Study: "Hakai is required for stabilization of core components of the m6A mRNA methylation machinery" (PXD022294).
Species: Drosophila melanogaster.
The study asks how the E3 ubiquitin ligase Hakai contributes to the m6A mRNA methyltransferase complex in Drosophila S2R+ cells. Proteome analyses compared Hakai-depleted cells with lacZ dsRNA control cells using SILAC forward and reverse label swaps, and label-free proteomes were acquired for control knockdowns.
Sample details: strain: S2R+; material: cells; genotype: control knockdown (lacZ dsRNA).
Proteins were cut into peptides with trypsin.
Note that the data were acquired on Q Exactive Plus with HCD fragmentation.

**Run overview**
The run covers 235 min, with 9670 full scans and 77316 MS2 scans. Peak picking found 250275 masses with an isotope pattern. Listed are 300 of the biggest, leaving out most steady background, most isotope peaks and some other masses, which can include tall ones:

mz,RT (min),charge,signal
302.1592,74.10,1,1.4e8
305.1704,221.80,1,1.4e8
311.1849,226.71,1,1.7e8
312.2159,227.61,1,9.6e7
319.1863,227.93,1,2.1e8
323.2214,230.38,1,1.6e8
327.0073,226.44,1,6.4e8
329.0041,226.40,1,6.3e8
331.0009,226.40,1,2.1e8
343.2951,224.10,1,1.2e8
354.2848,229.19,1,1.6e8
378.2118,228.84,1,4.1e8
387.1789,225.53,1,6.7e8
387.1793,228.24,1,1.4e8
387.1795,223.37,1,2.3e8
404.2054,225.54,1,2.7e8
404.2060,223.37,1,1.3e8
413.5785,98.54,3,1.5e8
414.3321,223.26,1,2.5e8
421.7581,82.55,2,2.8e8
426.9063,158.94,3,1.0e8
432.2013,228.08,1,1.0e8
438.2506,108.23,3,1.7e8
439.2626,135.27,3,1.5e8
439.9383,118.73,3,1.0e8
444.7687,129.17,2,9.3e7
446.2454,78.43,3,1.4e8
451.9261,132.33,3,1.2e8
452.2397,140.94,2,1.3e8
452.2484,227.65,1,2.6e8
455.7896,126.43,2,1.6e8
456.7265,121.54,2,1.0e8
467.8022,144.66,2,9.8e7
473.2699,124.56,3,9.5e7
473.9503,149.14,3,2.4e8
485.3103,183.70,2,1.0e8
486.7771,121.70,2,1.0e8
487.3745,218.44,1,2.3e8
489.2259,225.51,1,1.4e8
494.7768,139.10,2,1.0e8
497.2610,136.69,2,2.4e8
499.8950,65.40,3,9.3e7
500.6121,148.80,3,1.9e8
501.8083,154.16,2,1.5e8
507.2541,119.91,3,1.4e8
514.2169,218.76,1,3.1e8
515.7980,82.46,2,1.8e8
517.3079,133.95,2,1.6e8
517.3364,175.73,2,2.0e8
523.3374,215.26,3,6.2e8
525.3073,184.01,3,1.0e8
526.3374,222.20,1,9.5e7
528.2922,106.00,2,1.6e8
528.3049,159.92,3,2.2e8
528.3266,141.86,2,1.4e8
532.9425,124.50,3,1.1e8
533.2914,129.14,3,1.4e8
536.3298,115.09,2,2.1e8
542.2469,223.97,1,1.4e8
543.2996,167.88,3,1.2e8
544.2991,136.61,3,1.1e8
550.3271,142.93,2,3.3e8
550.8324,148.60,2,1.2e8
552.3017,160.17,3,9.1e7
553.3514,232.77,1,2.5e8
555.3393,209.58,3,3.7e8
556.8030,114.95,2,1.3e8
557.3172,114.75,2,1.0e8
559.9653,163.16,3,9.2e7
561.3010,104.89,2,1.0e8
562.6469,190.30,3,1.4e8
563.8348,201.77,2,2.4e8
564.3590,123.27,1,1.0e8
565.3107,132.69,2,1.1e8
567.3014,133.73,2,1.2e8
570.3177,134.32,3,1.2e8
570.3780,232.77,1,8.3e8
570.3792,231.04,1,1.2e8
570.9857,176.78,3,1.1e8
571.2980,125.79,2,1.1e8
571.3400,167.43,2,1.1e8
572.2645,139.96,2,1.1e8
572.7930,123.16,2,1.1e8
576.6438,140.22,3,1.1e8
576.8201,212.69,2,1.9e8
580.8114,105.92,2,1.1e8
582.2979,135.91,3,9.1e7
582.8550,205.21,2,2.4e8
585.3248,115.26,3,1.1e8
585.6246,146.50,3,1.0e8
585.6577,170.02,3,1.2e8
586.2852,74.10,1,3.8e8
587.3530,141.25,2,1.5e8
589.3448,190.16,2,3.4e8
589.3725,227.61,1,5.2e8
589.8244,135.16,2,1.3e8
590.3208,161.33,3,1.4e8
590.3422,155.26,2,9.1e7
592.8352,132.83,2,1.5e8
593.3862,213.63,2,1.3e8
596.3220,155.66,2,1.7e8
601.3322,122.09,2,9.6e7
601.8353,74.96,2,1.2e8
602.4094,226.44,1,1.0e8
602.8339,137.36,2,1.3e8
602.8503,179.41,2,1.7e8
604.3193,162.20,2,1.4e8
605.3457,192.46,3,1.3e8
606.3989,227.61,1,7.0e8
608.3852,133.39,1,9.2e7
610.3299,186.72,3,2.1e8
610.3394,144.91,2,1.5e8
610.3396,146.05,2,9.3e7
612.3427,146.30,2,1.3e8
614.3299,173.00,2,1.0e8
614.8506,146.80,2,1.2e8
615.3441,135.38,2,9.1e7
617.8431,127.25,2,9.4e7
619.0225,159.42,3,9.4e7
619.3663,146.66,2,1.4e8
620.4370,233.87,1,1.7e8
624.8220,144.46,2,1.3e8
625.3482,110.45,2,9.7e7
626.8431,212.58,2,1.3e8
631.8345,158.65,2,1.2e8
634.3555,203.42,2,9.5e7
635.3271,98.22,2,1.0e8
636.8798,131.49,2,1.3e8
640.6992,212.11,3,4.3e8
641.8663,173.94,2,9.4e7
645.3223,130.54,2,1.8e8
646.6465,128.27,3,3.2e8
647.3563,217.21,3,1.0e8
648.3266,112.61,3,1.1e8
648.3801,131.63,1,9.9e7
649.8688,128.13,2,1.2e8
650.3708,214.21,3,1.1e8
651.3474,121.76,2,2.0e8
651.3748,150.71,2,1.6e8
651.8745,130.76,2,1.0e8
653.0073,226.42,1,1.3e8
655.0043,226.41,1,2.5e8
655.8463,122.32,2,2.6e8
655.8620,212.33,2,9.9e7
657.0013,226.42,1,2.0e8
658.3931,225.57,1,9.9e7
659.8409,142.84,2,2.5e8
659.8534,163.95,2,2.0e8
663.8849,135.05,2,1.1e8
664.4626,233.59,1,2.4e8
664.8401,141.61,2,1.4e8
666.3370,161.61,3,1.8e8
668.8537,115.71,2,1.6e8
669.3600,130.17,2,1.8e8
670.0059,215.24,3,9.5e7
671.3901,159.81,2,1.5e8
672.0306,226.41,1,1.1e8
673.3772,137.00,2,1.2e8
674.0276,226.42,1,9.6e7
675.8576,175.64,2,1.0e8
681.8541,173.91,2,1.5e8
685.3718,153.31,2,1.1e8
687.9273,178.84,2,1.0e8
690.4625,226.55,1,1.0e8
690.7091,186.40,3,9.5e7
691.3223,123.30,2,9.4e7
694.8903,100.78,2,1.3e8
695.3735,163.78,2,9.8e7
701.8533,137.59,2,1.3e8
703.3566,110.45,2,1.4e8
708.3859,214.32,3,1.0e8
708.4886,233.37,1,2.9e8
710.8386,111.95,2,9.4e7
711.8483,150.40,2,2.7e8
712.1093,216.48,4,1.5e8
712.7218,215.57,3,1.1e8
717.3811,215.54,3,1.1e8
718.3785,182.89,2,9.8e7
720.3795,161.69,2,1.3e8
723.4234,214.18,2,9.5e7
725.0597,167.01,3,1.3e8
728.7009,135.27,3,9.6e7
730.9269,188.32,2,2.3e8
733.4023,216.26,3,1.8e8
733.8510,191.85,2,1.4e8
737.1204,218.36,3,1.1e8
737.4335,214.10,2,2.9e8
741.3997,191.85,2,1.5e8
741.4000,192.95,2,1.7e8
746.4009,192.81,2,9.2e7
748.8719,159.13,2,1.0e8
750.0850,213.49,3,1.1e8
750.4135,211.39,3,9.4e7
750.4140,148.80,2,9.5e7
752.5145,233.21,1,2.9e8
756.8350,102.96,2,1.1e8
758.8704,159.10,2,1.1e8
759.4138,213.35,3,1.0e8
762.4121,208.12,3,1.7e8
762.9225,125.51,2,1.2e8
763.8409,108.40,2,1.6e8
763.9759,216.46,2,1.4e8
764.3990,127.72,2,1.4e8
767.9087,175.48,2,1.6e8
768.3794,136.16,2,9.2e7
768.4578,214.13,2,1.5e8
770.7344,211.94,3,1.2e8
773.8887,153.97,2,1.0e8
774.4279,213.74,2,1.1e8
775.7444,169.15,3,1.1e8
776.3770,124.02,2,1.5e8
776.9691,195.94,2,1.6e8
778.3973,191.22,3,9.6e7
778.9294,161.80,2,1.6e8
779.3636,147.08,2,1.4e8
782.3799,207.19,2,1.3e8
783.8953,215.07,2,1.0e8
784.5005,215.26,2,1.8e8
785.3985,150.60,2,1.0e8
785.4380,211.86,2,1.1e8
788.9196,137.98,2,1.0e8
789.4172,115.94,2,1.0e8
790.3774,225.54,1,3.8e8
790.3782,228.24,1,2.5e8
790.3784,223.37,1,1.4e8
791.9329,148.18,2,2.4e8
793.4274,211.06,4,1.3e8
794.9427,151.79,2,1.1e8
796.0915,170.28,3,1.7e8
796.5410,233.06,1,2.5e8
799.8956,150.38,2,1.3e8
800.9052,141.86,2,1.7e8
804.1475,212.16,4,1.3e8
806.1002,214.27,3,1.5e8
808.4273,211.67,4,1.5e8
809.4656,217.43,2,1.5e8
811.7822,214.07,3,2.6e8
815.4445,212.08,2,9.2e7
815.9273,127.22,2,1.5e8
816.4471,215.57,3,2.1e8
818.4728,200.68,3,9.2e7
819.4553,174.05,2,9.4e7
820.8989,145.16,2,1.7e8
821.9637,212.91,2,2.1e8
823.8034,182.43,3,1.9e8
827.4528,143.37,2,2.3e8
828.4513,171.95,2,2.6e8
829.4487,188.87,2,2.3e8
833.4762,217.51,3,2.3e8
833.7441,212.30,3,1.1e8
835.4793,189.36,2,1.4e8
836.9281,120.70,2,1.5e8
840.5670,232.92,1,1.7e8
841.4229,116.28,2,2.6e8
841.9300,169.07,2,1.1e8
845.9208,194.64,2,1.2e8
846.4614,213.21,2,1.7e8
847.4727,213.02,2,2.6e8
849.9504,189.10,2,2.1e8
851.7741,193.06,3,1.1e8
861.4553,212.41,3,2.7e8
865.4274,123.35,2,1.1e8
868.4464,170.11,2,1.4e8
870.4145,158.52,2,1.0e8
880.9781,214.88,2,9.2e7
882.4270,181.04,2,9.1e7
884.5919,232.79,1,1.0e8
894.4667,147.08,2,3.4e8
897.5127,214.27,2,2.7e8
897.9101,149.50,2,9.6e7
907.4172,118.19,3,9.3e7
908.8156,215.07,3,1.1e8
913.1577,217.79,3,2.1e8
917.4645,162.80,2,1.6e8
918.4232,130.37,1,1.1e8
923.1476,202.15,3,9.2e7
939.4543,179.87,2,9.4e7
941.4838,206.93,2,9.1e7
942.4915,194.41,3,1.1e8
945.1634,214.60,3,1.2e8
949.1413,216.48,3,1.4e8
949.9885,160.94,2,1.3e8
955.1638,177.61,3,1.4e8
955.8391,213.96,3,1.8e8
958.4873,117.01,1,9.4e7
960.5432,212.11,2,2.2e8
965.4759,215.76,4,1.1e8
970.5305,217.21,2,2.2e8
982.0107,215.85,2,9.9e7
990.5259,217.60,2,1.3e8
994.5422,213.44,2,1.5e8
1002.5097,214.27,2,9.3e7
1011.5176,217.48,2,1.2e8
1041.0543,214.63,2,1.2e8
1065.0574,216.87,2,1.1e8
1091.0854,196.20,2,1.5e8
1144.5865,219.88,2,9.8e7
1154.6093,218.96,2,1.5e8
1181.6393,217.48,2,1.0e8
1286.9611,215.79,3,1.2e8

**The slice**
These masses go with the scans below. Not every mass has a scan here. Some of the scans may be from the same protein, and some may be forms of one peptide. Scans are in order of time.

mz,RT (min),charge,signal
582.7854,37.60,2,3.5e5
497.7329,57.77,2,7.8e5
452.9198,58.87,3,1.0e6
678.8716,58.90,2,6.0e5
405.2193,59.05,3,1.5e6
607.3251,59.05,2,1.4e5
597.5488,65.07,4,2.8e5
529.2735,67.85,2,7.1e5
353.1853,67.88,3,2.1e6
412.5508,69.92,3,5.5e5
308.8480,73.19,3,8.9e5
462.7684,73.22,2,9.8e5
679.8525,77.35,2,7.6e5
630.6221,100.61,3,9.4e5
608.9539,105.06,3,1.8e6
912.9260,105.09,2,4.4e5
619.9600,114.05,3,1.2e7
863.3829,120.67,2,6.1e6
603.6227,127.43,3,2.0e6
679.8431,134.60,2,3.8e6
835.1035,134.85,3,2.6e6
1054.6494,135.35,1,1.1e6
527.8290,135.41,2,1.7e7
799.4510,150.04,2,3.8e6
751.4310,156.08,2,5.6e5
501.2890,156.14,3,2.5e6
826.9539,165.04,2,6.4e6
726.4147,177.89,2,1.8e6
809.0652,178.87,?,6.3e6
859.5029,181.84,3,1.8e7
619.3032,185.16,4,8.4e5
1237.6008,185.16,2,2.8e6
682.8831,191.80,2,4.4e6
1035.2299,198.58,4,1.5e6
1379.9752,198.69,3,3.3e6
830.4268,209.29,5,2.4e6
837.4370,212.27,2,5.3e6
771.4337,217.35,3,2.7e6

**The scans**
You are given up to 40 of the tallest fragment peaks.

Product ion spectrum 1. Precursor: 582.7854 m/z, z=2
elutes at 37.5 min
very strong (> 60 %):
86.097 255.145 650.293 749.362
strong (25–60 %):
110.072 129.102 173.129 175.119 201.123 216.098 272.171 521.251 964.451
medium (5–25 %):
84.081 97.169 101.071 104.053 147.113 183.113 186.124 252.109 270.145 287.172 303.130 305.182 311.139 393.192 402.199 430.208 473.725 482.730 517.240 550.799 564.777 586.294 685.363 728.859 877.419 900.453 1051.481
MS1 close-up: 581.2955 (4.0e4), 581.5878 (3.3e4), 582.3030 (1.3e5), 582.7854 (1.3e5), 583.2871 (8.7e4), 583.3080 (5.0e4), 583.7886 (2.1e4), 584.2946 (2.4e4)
Candidate: no reliable match

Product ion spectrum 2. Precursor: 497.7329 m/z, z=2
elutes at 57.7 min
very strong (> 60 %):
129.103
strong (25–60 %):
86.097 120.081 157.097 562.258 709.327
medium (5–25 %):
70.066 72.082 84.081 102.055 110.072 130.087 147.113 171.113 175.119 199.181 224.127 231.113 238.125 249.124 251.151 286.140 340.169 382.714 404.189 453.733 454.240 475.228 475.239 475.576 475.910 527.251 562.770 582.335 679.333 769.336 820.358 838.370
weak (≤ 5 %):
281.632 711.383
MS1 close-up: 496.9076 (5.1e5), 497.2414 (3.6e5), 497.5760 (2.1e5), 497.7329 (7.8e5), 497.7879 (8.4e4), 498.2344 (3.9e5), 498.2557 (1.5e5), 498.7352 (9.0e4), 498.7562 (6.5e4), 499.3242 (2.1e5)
Candidate: GVEFSANDR (prob. 99%)
Labelled peaks: y1 (175.119), y3 (404.189), y4 (475.228), y5 (562.258), y5²⁺ (281.632), y6 (709.327), y7 (838.370), b2 (157.097), b3 (286.140), a2 (129.103), immonium V (72.082), immonium E (102.055), immonium F (120.081)

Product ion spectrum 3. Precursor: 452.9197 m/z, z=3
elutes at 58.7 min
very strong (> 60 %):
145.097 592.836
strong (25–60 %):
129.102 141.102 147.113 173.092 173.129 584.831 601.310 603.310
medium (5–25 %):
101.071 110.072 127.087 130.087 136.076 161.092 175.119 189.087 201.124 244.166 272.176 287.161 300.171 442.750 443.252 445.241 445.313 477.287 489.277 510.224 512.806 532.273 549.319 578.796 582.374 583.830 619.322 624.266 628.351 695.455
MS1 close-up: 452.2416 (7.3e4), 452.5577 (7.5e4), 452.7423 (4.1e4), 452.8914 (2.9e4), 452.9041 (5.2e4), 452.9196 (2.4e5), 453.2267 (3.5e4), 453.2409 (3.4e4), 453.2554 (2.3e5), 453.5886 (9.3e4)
Candidate: TASSDTVLHGLKK (prob. 99%)
Labelled peaks: y1 (147.113), y4 (445.313), y5 (582.374), y6 (695.455), y10²⁺ (549.319), y11²⁺ (592.836), y12²⁺ (628.351), b2 (173.092), y1-H2O (129.102), y1-NH3 (130.087), y11-H2O²⁺ (583.830), a2 (145.097), int TV-CO (173.129), int TV (201.124), immonium H (110.072)

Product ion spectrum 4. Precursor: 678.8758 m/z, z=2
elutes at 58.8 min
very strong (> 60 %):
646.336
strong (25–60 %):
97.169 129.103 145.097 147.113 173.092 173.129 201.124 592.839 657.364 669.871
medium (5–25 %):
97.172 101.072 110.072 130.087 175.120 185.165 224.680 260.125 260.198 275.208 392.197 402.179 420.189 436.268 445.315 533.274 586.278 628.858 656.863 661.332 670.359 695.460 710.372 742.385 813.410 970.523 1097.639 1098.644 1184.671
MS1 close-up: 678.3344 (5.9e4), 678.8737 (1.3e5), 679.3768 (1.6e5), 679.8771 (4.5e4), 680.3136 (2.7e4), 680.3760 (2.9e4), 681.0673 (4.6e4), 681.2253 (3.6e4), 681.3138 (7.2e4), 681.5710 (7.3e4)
The same neutral mass as scan 3, in a different charge state and at about the same time. Recurring here: scan 3's b2, y1, y4, y6 and y11²⁺.
Candidate: TASSDTVLHGLKK (prob. 99%)
Labelled peaks: y1 (147.113), y2 (275.208), y4 (445.315), y6 (695.460), y10 (1097.639), y11 (1184.671), y11²⁺ (592.839), b2 (173.092), b3 (260.125), y1-H2O (129.103), y1-NH3 (130.087), a2 (145.097), parent-H2O²⁺ (669.871), parent-NH3²⁺ (670.359), int HGLK (436.268), immonium H (110.072), y10 13C (1098.644)

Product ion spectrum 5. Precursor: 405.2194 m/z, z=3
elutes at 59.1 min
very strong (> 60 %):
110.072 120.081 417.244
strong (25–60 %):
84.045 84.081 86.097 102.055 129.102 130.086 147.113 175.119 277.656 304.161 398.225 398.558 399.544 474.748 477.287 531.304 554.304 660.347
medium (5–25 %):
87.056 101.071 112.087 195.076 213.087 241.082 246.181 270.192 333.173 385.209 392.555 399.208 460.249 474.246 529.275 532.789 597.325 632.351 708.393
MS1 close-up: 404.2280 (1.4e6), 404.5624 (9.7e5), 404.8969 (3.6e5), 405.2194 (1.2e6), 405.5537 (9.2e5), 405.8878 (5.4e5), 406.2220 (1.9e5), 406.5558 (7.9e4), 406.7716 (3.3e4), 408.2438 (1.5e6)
Candidate: RLFNEHIER (prob. 99%)
Labelled peaks: y1 (175.119), y2 (304.161), y3 (417.244), y4 (554.304), y4²⁺ (277.656), y8²⁺ (529.275), b2 (270.192), b4 (531.304), b5 (660.347), b6²⁺ (399.208), y5-H2O²⁺ (333.173), a5 (632.351), parent-NH3³⁺ (399.544), immonium E-H2O (84.045), immonium L/I (86.097), immonium N (87.056), immonium E (102.055), immonium H (110.072), immonium R-NH3 (112.087), immonium F (120.081)

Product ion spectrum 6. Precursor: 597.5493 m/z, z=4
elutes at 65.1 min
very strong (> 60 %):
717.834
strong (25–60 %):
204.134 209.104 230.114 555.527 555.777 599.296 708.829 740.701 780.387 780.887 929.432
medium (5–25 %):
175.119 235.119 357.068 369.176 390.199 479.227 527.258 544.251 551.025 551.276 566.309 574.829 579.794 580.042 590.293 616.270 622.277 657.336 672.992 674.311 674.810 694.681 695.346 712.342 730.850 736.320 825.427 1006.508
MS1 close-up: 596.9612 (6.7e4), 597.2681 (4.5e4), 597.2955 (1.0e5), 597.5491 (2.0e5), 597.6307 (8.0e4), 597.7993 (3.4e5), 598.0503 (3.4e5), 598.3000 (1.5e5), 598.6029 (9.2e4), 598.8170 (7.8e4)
Candidate: APHATAYIKPGVDHSSDIHADGK (prob. 90%)
Labelled peaks: y2 (204.134), y4 (390.199), y5 (527.258), y9 (929.432), y14²⁺ (717.834), y20³⁺ (694.681), y21⁴⁺ (555.527), b7 (712.342), b8 (825.427), y14-H2O²⁺ (708.829), int PGVD (369.176), y21⁴⁺ 13C (555.777)

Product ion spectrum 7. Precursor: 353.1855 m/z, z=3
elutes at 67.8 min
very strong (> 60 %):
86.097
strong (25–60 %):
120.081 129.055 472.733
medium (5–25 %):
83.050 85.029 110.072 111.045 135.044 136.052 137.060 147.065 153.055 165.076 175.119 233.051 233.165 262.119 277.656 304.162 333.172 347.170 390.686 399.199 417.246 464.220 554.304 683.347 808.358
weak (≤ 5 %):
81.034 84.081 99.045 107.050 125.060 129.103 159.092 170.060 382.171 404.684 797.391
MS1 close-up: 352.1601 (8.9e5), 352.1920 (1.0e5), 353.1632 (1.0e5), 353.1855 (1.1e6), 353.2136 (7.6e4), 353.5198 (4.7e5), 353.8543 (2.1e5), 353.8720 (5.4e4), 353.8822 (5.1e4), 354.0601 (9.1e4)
Relative to scan 5, this peptide measures about 156.10 Da lighter. Recurring here: that scan's y1, y2, y3, y4 and y4²⁺.
Candidate: LFNEHIER (prob. 99%)
Labelled peaks: y1 (175.119), y2 (304.162), y3 (417.246), y4 (554.304), y4²⁺ (277.656), y5 (683.347), y6 (797.391), y6²⁺ (399.199), y7²⁺ (472.733), y5-H2O²⁺ (333.172), y6-NH3²⁺ (390.686), y7-NH3²⁺ (464.220), a2 (233.165), int FN (262.119), immonium L/I (86.097), immonium H (110.072), immonium F (120.081)

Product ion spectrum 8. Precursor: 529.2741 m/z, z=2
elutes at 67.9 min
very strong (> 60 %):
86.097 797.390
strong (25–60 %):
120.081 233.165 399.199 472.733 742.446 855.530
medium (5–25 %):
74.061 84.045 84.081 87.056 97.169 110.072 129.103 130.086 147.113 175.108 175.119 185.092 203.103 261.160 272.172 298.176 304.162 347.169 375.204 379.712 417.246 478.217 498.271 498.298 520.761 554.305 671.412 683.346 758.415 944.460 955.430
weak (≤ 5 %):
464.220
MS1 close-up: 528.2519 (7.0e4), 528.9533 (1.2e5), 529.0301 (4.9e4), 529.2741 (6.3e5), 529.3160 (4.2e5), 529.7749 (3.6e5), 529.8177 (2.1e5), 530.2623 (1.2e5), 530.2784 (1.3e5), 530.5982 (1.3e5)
Same neutral mass as scan 7, in a different charge state and at about the same time. Shared peaks include that scan's y1, y2, y3, y4, y5, y6, y6²⁺ and y7²⁺.
Candidate: LFNEHIER (prob. 99%)
Labelled peaks: y1 (175.119), y2 (304.162), y3 (417.246), y4 (554.305), y5 (683.346), y6 (797.390), y6²⁺ (399.199), y7 (944.460), y7²⁺ (472.733), b2 (261.160), b3 (375.204), y7-NH3²⁺ (464.220), a2 (233.165), parent-NH3²⁺ (520.761), immonium E-H2O (84.045), immonium L/I (86.097), immonium N (87.056), immonium H (110.072), immonium F (120.081)

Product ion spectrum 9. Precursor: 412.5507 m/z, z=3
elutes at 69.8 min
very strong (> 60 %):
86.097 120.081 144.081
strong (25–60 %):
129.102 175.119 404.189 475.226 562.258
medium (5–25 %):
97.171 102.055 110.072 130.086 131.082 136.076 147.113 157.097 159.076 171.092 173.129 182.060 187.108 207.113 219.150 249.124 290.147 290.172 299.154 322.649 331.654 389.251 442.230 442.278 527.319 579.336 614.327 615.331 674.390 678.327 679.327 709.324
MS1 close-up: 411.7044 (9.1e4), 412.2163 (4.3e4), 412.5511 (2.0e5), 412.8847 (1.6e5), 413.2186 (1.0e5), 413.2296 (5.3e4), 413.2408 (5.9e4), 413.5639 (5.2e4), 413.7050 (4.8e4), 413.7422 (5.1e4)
Relative to scan 2, the neutral mass is about 241.18 Da heavier. Recurring here: that scan's y1, y3, y4, y5 and y6. Moved by the same mass: scan 2's b3 to 527.319 (b5 here).
Candidate: IKGVEFSANDR (prob. 99%)
Labelled peaks: y1 (175.119), y2 (290.147), y3 (404.189), y4 (475.226), y5 (562.258), y6 (709.324), b5 (527.319), b6 (674.390), int GV-CO (129.102), int SA-CO (131.082), int GV (157.097), int SA (159.076), immonium L/I (86.097), immonium E (102.055), immonium F (120.081)

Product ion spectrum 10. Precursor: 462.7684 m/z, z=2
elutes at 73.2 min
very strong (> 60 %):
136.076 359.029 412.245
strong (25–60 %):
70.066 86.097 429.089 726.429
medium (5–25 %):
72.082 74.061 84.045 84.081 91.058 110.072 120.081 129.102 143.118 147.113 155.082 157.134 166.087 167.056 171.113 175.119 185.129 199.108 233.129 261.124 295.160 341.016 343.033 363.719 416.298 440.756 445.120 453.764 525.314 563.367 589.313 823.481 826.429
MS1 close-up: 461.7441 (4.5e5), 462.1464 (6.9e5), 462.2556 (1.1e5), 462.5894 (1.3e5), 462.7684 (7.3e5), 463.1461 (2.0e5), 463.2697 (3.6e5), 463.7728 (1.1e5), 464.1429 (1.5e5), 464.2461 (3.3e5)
Candidate: TPYFLKR (prob. 99%)
Labelled peaks: y1 (175.119), y3 (416.298), y4 (563.367), y5 (726.429), y5²⁺ (363.719), y6 (823.481), y6²⁺ (412.245), b2 (199.108), a1 (74.061), a2 (171.113), parent-H2O²⁺ (453.764), int PY-CO (233.129), int PY (261.124), immonium P (70.066), immonium K-NH3 (84.081), immonium L/I (86.097), immonium F (120.081), immonium Y (136.076)

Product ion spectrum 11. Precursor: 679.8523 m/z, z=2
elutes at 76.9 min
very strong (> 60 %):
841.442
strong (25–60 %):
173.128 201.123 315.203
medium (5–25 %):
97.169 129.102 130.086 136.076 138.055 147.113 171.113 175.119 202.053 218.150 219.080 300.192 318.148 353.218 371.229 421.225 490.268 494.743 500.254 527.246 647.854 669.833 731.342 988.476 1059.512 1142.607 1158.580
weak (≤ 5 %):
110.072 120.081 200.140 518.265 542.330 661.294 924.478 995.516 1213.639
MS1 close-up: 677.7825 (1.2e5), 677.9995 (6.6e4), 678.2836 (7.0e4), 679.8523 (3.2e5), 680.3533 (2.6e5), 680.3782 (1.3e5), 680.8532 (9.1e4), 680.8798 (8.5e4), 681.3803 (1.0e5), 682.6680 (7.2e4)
Candidate: SIVAM[Oxidation]PSDQVPAK (prob. 99%)
Labelled peaks: y1 (147.113), y2 (218.150), y3 (315.203), y5 (542.330), y8 (841.442), y8²⁺ (421.225), y9 (988.476), y9²⁺ (494.743), y10 (1059.512), y11 (1158.580), b2 (201.123), b3 (300.192), b4 (371.229), b5 (518.265), y1-H2O (129.102), y1-NH3 (130.086), y2-H2O (200.140), y9-CH4SO (924.478), y10-CH4SO (995.516), b4-H2O (353.218), b5-H2O (500.254), a2 (173.128), a5 (490.268), parent-CH4SO²⁺ (647.854), int VA (171.113), int AM[Oxidation] (219.080), int VAM[Oxidation] (318.148), int PSDQV (527.246)

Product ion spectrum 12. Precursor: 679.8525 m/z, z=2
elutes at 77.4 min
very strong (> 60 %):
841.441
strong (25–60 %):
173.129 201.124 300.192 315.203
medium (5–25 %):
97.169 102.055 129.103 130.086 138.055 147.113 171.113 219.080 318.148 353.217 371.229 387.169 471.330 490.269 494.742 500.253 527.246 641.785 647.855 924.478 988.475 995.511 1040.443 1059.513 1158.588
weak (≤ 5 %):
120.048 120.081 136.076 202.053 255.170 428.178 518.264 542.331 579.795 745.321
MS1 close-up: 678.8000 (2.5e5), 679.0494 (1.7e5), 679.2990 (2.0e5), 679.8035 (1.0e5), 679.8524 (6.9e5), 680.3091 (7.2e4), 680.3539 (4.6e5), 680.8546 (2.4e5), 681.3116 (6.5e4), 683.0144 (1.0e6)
Same precursor as scan 11 and at about the same time. Shared peaks include scan 11's y1, y3, y5, y8, y9, y9²⁺, y10 and y11.
Candidate: SIVAM[Oxidation]PSDQVPAK (prob. 99%)
Labelled peaks: y1 (147.113), y3 (315.203), y5 (542.331), y8 (841.441), y9 (988.475), y9²⁺ (494.742), y10 (1059.513), y11 (1158.588), y11²⁺ (579.795), b2 (201.124), b3 (300.192), b4 (371.229), b5 (518.264), y1-H2O (129.103), y1-NH3 (130.086), y9-CH4SO (924.478), y10-CH4SO (995.511), b4-H2O (353.217), b5-H2O (500.253), a2 (173.129), a5 (490.269), parent-CH4SO²⁺ (647.855), int VA (171.113), int AM[Oxidation] (219.080), int VAM[Oxidation] (318.148), int PSDQ (428.178), int PSDQV (527.246)

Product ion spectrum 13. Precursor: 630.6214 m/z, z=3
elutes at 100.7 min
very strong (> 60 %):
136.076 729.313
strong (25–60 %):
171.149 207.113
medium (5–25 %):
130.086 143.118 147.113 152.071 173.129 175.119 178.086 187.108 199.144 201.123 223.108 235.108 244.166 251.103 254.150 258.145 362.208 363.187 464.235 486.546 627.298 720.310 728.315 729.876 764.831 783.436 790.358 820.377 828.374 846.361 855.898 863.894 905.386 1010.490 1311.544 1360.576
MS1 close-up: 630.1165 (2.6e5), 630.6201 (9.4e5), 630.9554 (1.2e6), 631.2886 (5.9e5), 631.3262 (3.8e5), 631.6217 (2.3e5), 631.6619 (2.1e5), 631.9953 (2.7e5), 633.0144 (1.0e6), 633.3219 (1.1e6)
Candidate: VVYAPSDEW[Dioxidation]YDETKR (prob. 35%)
Labelled peaks: y1 (175.119), y10 (1360.576), y11²⁺ (729.313), y12²⁺ (764.831), y13²⁺ (846.361), b2 (199.144), b3 (362.208), y11-H2O²⁺ (720.310), a2 (171.149), int YA-CO (207.113), int YA (235.108), immonium Y (136.076)

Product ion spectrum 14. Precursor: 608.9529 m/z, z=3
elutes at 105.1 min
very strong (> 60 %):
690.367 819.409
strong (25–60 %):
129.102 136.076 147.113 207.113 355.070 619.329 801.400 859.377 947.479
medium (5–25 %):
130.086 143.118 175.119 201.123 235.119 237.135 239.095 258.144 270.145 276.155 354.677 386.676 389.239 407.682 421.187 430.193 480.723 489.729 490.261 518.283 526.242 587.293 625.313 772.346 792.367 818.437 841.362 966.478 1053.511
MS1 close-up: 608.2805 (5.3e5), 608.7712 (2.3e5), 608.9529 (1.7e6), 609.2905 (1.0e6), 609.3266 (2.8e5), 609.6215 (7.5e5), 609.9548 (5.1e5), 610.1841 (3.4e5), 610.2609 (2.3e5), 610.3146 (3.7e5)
Candidate: VPHYQM[Oxidation]SFEATELEK (prob. 99%)
Labelled peaks: y1 (147.113), y2 (276.155), y3 (389.239), y4 (518.283), y5 (619.329), y6 (690.367), y7 (819.409), y8 (966.478), y9 (1053.511), b5 (625.313), b6 (772.346), b6²⁺ (386.676), b7 (859.377), b7²⁺ (430.193), y1-H2O (129.102), y1-NH3 (130.086), y2-H2O (258.144), y7-H2O (801.400), b7-H2O (841.362), b7-H2O²⁺ (421.187), int PH (235.119), int PHYQ (526.242), immonium Y (136.076)

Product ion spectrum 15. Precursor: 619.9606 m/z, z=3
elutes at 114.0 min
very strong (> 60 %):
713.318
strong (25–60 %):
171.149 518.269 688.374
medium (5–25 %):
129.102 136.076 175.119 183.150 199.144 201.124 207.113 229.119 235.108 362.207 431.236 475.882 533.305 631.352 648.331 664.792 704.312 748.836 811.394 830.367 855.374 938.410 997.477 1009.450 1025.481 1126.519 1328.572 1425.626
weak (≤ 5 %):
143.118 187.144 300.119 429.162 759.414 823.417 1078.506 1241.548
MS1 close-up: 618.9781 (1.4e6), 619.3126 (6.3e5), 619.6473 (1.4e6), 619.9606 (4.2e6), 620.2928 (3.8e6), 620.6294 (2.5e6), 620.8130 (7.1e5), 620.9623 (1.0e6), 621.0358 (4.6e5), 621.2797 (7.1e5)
Candidate: VVYAPSDEWYDETKR (prob. 99%)
Labelled peaks: y1 (175.119), y4 (533.305), y5 (648.331), y6 (811.394), y7 (997.477), y8 (1126.519), y9 (1241.548), y10 (1328.572), y10²⁺ (664.792), y11 (1425.626), y11²⁺ (713.318), y12²⁺ (748.836), y13²⁺ (830.367), b2 (199.144), b3 (362.207), y11-H2O²⁺ (704.312), a2 (171.149), int YA-CO (207.113), int YA (235.108), int PSD (300.119), int PSDE (429.162), immonium Y (136.076)
Likely co-fragmented peptide: LPPISADEADSAGISGAQR, 3+, precursor 618.98. Ions: y4 (431.236), y5 (518.269), y6 (631.352), y7 (688.374), y8 (759.414), b8 (823.417)

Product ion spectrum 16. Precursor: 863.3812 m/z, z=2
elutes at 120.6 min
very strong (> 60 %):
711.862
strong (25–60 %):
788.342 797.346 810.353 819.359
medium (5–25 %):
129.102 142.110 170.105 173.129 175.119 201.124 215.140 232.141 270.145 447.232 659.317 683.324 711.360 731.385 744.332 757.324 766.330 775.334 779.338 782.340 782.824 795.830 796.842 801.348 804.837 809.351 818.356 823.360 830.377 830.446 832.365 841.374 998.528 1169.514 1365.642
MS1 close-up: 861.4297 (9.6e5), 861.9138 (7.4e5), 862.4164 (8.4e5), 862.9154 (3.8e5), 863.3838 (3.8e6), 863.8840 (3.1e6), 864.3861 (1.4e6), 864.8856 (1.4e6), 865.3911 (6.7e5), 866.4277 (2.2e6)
Candidate: no confident match

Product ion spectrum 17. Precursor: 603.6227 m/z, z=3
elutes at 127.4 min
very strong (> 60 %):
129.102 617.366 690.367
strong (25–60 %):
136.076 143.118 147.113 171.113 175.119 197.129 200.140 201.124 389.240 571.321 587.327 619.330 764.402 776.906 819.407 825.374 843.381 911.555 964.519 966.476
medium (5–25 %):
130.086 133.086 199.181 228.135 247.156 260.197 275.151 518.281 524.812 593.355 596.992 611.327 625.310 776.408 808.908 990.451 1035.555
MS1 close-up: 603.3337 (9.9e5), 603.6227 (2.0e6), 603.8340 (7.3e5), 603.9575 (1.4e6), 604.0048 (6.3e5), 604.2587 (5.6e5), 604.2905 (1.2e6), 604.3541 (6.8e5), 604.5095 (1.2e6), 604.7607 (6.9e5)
Relative to scan 14, the neutral mass is about 15.99 Da lighter. Shared peaks include that scan's b5, y1, y3, y4, y5, y6, y7 and y8. Shifted by that mass: that scan's b7 to 843.381.
Candidate: VPHYQMSFEATELEK (prob. 98%)
Labelled peaks: y1 (147.113), y3 (389.240), y4 (518.281), y5 (619.330), y6 (690.367), y7 (819.407), y8 (966.476), b2 (197.129), b5 (625.310), b7 (843.381), b8 (990.451), y1-H2O (129.102), y1-NH3 (130.086), b7-H2O (825.374), immonium Y (136.076)
Likely co-fragmented peptide: GLASIM[Oxidation]PPIYK, 2+, precursor 603.33. Ions: b2 (171.113), y5 (617.366), y6 (764.402), y8 (964.519), y9 (1035.555)

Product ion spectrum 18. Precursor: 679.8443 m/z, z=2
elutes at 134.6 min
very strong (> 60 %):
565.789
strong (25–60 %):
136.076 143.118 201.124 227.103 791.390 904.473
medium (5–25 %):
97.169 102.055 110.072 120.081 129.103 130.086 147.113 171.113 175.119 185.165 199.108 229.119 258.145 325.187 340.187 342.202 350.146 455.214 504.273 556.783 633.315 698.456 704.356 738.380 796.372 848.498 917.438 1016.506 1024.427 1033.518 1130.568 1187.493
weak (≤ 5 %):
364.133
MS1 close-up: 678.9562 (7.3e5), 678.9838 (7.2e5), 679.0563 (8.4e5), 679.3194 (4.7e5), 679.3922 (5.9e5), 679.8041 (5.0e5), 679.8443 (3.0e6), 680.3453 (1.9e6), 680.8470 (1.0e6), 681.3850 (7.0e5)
Candidate: DLPELSAEDTIR (prob. 99%)
Labelled peaks: y1 (175.119), y4 (504.273), y5 (633.315), y6 (704.356), y7 (791.390), y8 (904.473), y9 (1033.518), y10 (1130.568), y10²⁺ (565.789), b2 (229.119), b4 (455.214), y10-H2O²⁺ (556.783), a2 (201.124), int PE-CO (199.108), int PE (227.103), int LPE (340.187), immonium E (102.055)

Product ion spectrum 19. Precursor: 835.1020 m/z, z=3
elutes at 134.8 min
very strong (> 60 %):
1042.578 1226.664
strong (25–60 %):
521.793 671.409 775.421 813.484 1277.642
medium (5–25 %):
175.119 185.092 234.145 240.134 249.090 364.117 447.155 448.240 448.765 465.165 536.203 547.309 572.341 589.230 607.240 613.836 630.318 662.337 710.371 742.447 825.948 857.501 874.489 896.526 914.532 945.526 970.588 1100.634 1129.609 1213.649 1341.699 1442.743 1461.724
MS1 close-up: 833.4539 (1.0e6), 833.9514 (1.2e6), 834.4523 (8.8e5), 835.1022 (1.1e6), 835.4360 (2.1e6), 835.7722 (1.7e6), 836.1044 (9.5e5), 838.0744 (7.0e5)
Candidate: KVASSVVAATM[Oxidation]TDPSPAVIDVDVSK (prob. 99%)
Labelled peaks: y2 (234.145), y4 (448.240), y5 (547.309), y6 (662.337), y7 (775.421), y8 (874.489), y9 (945.526), y10 (1042.578), y10²⁺ (521.793), y11 (1129.609), y12 (1226.664), y12²⁺ (613.836), y13 (1341.699), y14 (1442.743), b6 (572.341), b7 (671.409), b8 (742.447), b9 (813.484), b10 (914.532), b13 (1277.642), b15 (1461.724), b10-H2O (896.526), b10-H2O²⁺ (448.765), b13-CH4SO (1213.649), b13-H2O²⁺ (630.318), int PS (185.092), int TM[Oxidation] (249.090), int M[Oxidation]TD (364.117), int TM[Oxidation]TD (465.165)

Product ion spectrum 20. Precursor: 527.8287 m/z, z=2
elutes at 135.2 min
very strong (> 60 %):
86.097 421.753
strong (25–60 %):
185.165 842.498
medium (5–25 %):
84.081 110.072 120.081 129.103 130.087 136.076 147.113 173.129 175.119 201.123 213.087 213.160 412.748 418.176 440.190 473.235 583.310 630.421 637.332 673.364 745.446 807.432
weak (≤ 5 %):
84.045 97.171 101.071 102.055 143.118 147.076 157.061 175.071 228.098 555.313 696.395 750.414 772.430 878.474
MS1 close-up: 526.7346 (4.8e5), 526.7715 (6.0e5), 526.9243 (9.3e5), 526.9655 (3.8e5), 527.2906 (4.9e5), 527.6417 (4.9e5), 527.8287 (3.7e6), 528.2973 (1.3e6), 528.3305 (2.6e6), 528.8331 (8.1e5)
Candidate: VLPDGSLLIK (prob. 90%)
Labelled peaks: y1 (147.113), y6 (630.421), y7 (745.446), y8 (842.498), y8²⁺ (421.753), b2 (213.160), y1-H2O (129.103), y1-NH3 (130.087), y8-H2O²⁺ (412.748), a2 (185.165), int SL-CO (173.129), int SL (201.123), int PD (213.087), int PDGSLL (583.310), immonium K-NH3 (84.081), immonium L/I (86.097)

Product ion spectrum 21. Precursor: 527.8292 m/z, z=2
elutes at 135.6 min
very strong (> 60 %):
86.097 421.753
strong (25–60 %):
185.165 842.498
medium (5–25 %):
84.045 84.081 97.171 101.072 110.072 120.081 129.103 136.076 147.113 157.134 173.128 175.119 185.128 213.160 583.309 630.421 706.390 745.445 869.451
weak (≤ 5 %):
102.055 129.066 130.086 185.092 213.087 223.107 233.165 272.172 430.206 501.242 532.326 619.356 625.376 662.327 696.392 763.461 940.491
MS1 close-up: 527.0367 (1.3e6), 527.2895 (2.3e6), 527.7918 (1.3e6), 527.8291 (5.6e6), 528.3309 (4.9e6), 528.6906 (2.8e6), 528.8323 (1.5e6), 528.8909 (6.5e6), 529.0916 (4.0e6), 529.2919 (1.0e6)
Same precursor as scan 20 and at about the same time. Recurring here: that scan's b2, y1, y6, y7, y8 and y8²⁺.
Candidate: VLPDGSLLIK (prob. 90%)
Labelled peaks: y1 (147.113), y6 (630.421), y7 (745.445), y8 (842.498), y8²⁺ (421.753), b2 (213.160), y1-H2O (129.103), y1-NH3 (130.086), a2 (185.165), int PD-CO (185.092), int PD (213.087), int PDGSLL (583.309), immonium K-NH3 (84.081), immonium L/I (86.097)

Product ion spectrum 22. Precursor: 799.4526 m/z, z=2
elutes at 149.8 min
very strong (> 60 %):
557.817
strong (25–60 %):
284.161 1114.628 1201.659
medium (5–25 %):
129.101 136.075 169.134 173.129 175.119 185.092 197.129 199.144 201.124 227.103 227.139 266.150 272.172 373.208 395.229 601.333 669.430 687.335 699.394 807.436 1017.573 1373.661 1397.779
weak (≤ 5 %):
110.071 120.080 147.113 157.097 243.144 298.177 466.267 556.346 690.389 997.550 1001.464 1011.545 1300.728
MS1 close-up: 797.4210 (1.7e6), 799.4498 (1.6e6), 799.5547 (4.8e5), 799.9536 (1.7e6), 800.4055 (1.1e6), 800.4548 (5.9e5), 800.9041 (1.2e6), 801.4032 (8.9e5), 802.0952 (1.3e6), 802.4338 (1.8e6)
Candidate: TVPVSPPLPAVTTYR (prob. 99%)
Labelled peaks: y1 (175.119), y7 (807.436), y9 (1017.573), y10 (1114.628), y10²⁺ (557.817), y11 (1201.659), y11²⁺ (601.333), y12 (1300.728), y13 (1397.779), y13²⁺ (699.394), b2 (201.124), b3 (298.177), y13-H2O²⁺ (690.389), b5-H2O (466.267), a2 (173.129), int SP-CO (157.097), int VP-CO (169.134), int SP (185.092), int VP (197.129), int PVS-H2O (266.150), int PVS (284.161), int AVTT (373.208), int SPPL (395.229), immonium Y (136.075)

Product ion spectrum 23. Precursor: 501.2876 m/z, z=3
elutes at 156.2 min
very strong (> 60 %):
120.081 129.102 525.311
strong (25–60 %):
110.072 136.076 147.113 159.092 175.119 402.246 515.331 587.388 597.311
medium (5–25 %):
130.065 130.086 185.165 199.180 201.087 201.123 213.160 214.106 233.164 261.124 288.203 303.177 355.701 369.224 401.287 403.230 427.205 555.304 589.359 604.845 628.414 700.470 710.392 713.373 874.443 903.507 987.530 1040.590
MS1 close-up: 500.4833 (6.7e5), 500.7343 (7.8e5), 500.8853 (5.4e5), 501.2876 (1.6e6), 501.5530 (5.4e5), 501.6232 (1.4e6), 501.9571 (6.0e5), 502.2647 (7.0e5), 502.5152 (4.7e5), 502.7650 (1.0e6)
Candidate: YGIKPEWLLVQR (prob. 99%)
Labelled peaks: y1 (175.119), y2 (303.177), y3 (402.246), y4 (515.331), y5 (628.414), y8 (1040.590), b7 (874.443), b8 (987.530), immonium Y (136.076), immonium W (159.092)

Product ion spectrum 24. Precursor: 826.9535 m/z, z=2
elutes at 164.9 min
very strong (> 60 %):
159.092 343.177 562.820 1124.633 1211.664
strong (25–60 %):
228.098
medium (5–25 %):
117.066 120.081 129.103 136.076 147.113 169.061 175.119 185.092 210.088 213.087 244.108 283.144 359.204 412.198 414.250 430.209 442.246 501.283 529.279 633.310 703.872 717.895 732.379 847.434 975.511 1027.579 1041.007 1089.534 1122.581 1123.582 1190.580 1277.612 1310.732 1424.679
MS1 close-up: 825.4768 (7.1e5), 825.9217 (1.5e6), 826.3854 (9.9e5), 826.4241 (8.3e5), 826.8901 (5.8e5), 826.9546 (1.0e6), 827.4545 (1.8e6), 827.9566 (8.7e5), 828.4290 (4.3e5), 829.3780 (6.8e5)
Candidate: VGWVSPPLESANGVIK (prob. 90%)
Labelled peaks: y1 (147.113), y10 (1027.579), y11 (1124.633), y11²⁺ (562.820), y12 (1211.664), y13 (1310.732), b3 (343.177), b4 (442.246), b5 (529.279), b11 (1123.582), b13-NH3 (1277.612), a2 (129.103), a4 (414.250), a5 (501.283), int SP (185.092), int GW (244.108), int GWVS (430.209), immonium W (159.092)

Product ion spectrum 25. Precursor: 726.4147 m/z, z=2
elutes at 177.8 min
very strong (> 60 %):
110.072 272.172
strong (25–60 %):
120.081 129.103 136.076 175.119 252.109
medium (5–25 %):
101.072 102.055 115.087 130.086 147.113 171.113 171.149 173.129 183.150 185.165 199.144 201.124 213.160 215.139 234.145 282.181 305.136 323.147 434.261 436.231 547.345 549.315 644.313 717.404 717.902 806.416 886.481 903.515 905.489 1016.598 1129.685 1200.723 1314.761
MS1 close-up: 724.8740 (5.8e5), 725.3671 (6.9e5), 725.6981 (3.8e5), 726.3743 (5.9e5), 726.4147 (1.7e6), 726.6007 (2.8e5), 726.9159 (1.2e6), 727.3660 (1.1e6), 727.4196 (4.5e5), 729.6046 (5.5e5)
Candidate: HNALIQEVLSLSK (prob. 99%)
Labelled peaks: y1 (147.113), y2 (234.145), y4 (434.261), y5 (547.345), y8 (903.515), y9 (1016.598), y10 (1129.685), y11 (1200.723), y12 (1314.761), b2 (252.109), b3 (323.147), b4 (436.231), b5 (549.315), b7 (806.416), b8 (905.489), y1-H2O (129.103), y1-NH3 (130.086), y8-NH3 (886.481), b3-H2O (305.136), parent-H2O²⁺ (717.404), parent-NH3²⁺ (717.902), int LS-CO (173.129), int VL-CO (185.165), int LS (201.124), int VL (213.160), immonium Q (101.072), immonium E (102.055), immonium H (110.072)

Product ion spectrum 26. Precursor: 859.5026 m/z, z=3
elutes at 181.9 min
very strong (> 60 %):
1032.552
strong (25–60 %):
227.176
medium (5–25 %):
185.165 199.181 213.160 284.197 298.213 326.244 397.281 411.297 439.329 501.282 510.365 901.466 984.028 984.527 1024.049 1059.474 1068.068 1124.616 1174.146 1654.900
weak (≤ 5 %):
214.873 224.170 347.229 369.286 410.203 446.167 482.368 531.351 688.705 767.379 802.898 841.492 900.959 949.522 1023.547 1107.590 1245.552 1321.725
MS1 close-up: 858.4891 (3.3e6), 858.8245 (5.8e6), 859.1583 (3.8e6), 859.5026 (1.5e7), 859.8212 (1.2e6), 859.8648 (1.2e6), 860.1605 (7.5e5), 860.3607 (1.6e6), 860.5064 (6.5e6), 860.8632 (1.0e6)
Candidate: LIVLAPPQSPHVTLSATTTDALTVK picked at isotope +3 (prob. 90%)
Labelled peaks: y3 (347.229), y5 (531.351), y9 (949.522), y11 (1107.590), y13 (1321.725), y16 (1654.900), y19²⁺ (984.028), y20²⁺ (1032.552), y21²⁺ (1068.068), y22²⁺ (1124.616), y23²⁺ (1174.146), b2 (227.176), b3 (326.244), b4 (439.329), b5 (510.365), y20-H2O²⁺ (1023.547), a2 (199.181), a5 (482.368), int IV-CO (185.165), int IV (213.160), int VLA (284.197), int IVLA (397.281), int PPQS (410.203), y19²⁺ 13C (984.527), y20-H2O²⁺ 13C (1024.049)

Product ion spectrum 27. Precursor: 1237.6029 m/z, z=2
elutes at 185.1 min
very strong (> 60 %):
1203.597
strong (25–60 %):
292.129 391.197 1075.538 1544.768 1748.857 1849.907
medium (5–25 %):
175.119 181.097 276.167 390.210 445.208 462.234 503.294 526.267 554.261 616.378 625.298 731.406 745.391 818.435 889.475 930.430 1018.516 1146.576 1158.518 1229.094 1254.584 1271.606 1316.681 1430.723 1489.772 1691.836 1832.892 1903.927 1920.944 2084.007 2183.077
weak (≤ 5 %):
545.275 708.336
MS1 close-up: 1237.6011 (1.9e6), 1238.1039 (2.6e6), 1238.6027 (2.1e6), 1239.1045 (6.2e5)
Candidate: YQVYATGFNNIGAGEASDILNTR (prob. 99%)
Labelled peaks: y1 (175.119), y2 (276.167), y3 (390.210), y4 (503.294), y5 (616.378), y6 (731.406), y7 (818.435), y8 (889.475), y9 (1018.516), y10 (1075.538), y11 (1146.576), y12 (1203.597), y13 (1316.681), y14 (1430.723), y15 (1544.768), y16 (1691.836), y17 (1748.857), y18 (1849.907), y19 (1920.944), y20 (2084.007), y21 (2183.077), b2 (292.129), b3 (391.197), b4 (554.261), b5 (625.298), b8 (930.430), b10 (1158.518), b11 (1271.606), y18-NH3 (1832.892), y19-NH3 (1903.927), b6-H2O (708.336), b11-NH3 (1254.584), a4 (526.267), parent-NH3²⁺ (1229.094), int QVYA (462.234)

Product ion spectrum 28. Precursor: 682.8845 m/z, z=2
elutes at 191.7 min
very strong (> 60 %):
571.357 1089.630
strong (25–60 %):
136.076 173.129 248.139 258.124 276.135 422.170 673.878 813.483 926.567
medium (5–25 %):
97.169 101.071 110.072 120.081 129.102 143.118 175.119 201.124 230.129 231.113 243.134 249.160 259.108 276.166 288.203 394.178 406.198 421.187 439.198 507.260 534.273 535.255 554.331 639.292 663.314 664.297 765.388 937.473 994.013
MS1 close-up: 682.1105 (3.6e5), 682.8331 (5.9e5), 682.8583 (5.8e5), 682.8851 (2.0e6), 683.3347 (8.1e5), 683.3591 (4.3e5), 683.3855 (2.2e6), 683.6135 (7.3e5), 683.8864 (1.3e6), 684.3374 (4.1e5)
Candidate: QFYLEIPVVTR (prob. 99%)
Labelled peaks: y1 (175.119), y2 (276.166), y5 (571.357), y7 (813.483), y8 (926.567), y9 (1089.630), b2 (276.135), b3 (439.198), y5-NH3 (554.331), b2-H2O (258.124), b2-NH3 (259.108), b3-H2O (421.187), b3-NH3 (422.170), b4-H2O (534.273), b4-NH3 (535.255), b5-H2O (663.314), b5-NH3 (664.297), a1 (101.071), a2 (248.139), parent-H2O²⁺ (673.878), int VT-CO (173.129), int VT (201.124), int LE (243.134), int YLE (406.198), immonium F (120.081), immonium Y (136.076)

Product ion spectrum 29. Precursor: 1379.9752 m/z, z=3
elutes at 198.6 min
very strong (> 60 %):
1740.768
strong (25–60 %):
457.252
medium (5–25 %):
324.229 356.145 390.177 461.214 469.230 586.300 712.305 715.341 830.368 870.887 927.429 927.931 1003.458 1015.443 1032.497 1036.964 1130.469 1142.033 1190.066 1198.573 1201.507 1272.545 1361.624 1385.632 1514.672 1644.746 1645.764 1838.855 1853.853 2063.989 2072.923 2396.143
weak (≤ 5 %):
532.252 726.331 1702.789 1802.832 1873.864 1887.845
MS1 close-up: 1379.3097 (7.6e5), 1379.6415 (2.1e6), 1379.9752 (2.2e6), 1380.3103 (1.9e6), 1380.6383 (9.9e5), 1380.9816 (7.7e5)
Candidate: NFQAAAEDRPGGFPWGGEGQPLLPEEIAADGQDEEPANR picked at isotope +2 (prob. 99%)
Labelled peaks: y4 (457.252), y5 (586.300), y6 (715.341), y7 (830.368), y9 (1015.443), y10 (1130.469), y11 (1201.507), y12 (1272.545), y13 (1385.632), y14 (1514.672), y16 (1740.768), y16²⁺ (870.887), y17 (1853.853), y17²⁺ (927.429), y19 (2063.989), y19²⁺ (1032.497), y32²⁺ (1702.789), y34²⁺ (1802.832), y36²⁺ (1873.864), b3 (390.177), b4 (461.214), b5 (532.252), b9 (1003.458), b13 (1361.624), b15 (1644.746), b18 (1887.845), b20 (2072.923), b20²⁺ (1036.964), b22²⁺ (1142.033), b23 (2396.143), b23²⁺ (1198.573), b23-NH3²⁺ (1190.066), int PLL (324.229), int PEE (356.145), int LPEE (469.230), y17²⁺ 13C (927.931)

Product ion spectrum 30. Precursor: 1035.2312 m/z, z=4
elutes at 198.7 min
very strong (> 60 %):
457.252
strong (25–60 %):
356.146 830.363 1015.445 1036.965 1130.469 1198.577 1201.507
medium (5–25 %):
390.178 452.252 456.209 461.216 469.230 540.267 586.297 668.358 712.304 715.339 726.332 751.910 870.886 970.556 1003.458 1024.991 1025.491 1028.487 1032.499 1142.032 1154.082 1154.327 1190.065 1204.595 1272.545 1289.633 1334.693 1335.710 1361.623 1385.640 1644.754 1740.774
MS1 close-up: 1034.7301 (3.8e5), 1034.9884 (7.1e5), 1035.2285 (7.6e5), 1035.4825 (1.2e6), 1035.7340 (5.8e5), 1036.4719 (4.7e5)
Candidate: NFQAAAEDRPGGFPWGGEGQPLLPEEIAADGQDEEPANR picked at isotope +2 (prob. 90%)
Labelled peaks: y4 (457.252), y5 (586.297), y6 (715.339), y7 (830.363), y9 (1015.445), y10 (1130.469), y11 (1201.507), y12 (1272.545), y13 (1385.640), y16 (1740.774), y16²⁺ (870.886), y19²⁺ (1032.499), b3 (390.178), b4 (461.216), b9 (1003.458), b13 (1361.623), b15 (1644.754), b20²⁺ (1036.965), b22²⁺ (1142.032), b23²⁺ (1198.577), b23-NH3²⁺ (1190.065), int PEE (356.146), int LPEE (469.230), int PEEIA (540.267)

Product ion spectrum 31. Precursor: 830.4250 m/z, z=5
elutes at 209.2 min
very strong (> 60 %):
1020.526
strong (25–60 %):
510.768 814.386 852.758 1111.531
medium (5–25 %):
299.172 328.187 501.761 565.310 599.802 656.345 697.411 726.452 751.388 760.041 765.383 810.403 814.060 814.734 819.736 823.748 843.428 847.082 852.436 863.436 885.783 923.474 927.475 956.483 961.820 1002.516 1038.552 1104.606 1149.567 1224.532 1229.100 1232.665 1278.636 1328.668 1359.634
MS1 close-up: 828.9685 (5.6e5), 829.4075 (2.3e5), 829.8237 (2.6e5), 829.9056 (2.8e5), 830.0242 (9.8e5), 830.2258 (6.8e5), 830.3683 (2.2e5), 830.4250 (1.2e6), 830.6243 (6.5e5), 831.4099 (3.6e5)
Candidate: KRDQIEWNQISNNVKPDNNYVVLDLEPATWYNLR picked at isotope +3 (prob. 90%)
Labelled peaks: y4 (565.310), y5 (751.388), y6 (852.436), y7 (923.474), y8 (1020.526), y8²⁺ (510.768), y9 (1149.567), b9²⁺ (599.802), b10²⁺ (656.345), b14²⁺ (863.436), b19³⁺ (765.383), b20²⁺ (1229.100), b20³⁺ (819.736), b21²⁺ (1278.636), b21³⁺ (852.758), b22³⁺ (885.783), b24³⁺ (961.820), y8-H2O (1002.516), y8-H2O²⁺ (501.761), int VLD (328.187)

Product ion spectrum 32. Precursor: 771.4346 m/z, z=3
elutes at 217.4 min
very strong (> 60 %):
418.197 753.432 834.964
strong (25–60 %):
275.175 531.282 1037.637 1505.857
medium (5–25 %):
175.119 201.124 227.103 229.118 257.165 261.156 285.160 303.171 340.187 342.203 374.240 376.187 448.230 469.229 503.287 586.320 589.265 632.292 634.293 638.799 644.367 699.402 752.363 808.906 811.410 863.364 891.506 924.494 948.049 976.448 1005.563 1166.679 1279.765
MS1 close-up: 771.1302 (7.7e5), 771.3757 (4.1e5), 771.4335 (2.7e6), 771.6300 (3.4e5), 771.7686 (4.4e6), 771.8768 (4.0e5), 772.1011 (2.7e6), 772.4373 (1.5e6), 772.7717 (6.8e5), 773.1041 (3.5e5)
Candidate: RQDLRNMYVVLKPIPDNLK (prob. 60%)
Labelled peaks: y3 (374.240), y5 (586.320), y6 (699.402), y9 (1037.637), y15-H2O²⁺ (891.506), y16-H2O²⁺ (948.049), y17-H2O²⁺ (1005.563)

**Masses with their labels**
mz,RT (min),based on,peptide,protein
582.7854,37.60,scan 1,unassigned,-
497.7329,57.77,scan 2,GVEFSANDR,Dscam1
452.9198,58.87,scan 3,TASSDTVLHGLKK,Dscam1
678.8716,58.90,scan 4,TASSDTVLHGLKK,Dscam1
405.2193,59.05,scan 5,RLFNEHIER,Der-2
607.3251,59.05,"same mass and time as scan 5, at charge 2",RLFNEHIER,Der-2
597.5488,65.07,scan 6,APHATAYIKPGVDHSSDIHADGK,"Lethal (1) G0289, isoform D (A0ACD4DAV1)"
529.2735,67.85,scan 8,LFNEHIER,Der-2
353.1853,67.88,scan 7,LFNEHIER,Der-2
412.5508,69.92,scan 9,IKGVEFSANDR,Dscam1
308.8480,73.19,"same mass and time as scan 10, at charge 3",TPYFLKR,Der-2
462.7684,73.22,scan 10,TPYFLKR,Der-2
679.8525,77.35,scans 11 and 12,SIVAM[Oxidation]PSDQVPAK,Dscam1
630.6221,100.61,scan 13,VVYAPSDEW[Dioxidation]YDETKR (only a guess),"Dscam1, if the peptide is right"
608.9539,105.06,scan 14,VPHYQM[Oxidation]SFEATELEK,Dscam1
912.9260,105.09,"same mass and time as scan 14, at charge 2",VPHYQM[Oxidation]SFEATELEK,Dscam1
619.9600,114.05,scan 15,VVYAPSDEWYDETKR,Dscam1
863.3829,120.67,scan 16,unassigned,-
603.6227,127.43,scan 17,VPHYQMSFEATELEK,Dscam1
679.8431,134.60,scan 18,DLPELSAEDTIR,Dscam1
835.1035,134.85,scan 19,KVASSVVAATM[Oxidation]TDPSPAVIDVDVSK,"Lethal (1) G0289, isoform D (A0ACD4DAV1)"
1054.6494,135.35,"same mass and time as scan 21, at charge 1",VLPDGSLLIK,Dscam1
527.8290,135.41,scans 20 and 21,VLPDGSLLIK,Dscam1
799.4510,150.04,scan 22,TVPVSPPLPAVTTYR,"Lethal (1) G0289, isoform D (A0ACD4DAV1)"
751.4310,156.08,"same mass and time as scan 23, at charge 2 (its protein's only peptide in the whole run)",YGIKPEWLLVQR,Chd3 (rests on one peptide)
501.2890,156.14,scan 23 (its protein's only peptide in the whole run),YGIKPEWLLVQR,Chd3 (rests on one peptide)
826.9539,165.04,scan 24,VGWVSPPLESANGVIK,Dscam1
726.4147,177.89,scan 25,HNALIQEVLSLSK,Cul2
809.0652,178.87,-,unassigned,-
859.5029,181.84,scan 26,LIVLAPPQSPHVTLSATTTDALTVK picked at isotope +3,Dscam1
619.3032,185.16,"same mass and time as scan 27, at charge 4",YQVYATGFNNIGAGEASDILNTR,Dscam1
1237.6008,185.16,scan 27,YQVYATGFNNIGAGEASDILNTR,Dscam1
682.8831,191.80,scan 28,QFYLEIPVVTR,Der-2
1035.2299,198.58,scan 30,NFQAAAEDRPGGFPWGGEGQPLLPEEIAADGQDEEPANR picked at isotope +2,Der-2
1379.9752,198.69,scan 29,NFQAAAEDRPGGFPWGGEGQPLLPEEIAADGQDEEPANR picked at isotope +2,Der-2
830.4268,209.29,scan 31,KRDQIEWNQISNNVKPDNNYVVLDLEPATWYNLR picked at isotope +3,Dscam1
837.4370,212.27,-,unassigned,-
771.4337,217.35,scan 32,RQDLRNMYVVLKPIPDNLK (uncertain),"Cul2, if the peptide is right"

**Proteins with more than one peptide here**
- Scans 2, 3, 4, 9, 11, 12, 14, 15, 17, 18, 20, 21, 24, 26, 27 and 31: 12 peptides of Cell adhesion molecule Dscam1 (Dscam1, Q0E9H9). These scans cover residues 1133-1148, 1152-1166, 1171-1183, 1266-1280, 1302-1314, 1348-1358, 1361-1370, 1397-1421, 1469-1491, 1536-1569 and 1600-1611 of its 2016 residues. Scan 13 may belong here too.
- Scans 5, 7, 8, 10, 28, 29 and 30: 5 peptides of Derlin (Der-2, Q9VEU2). These scans cover residues 6-16 and 199-252 of its 261 residues.
- Scans 6, 19 and 22: 3 peptides of Lethal (1) G0289, isoform D (l(1)G0289, A0ACD4DAV1). These scans cover residues 64-78, 167-191 and 528-550 of its 628 residues.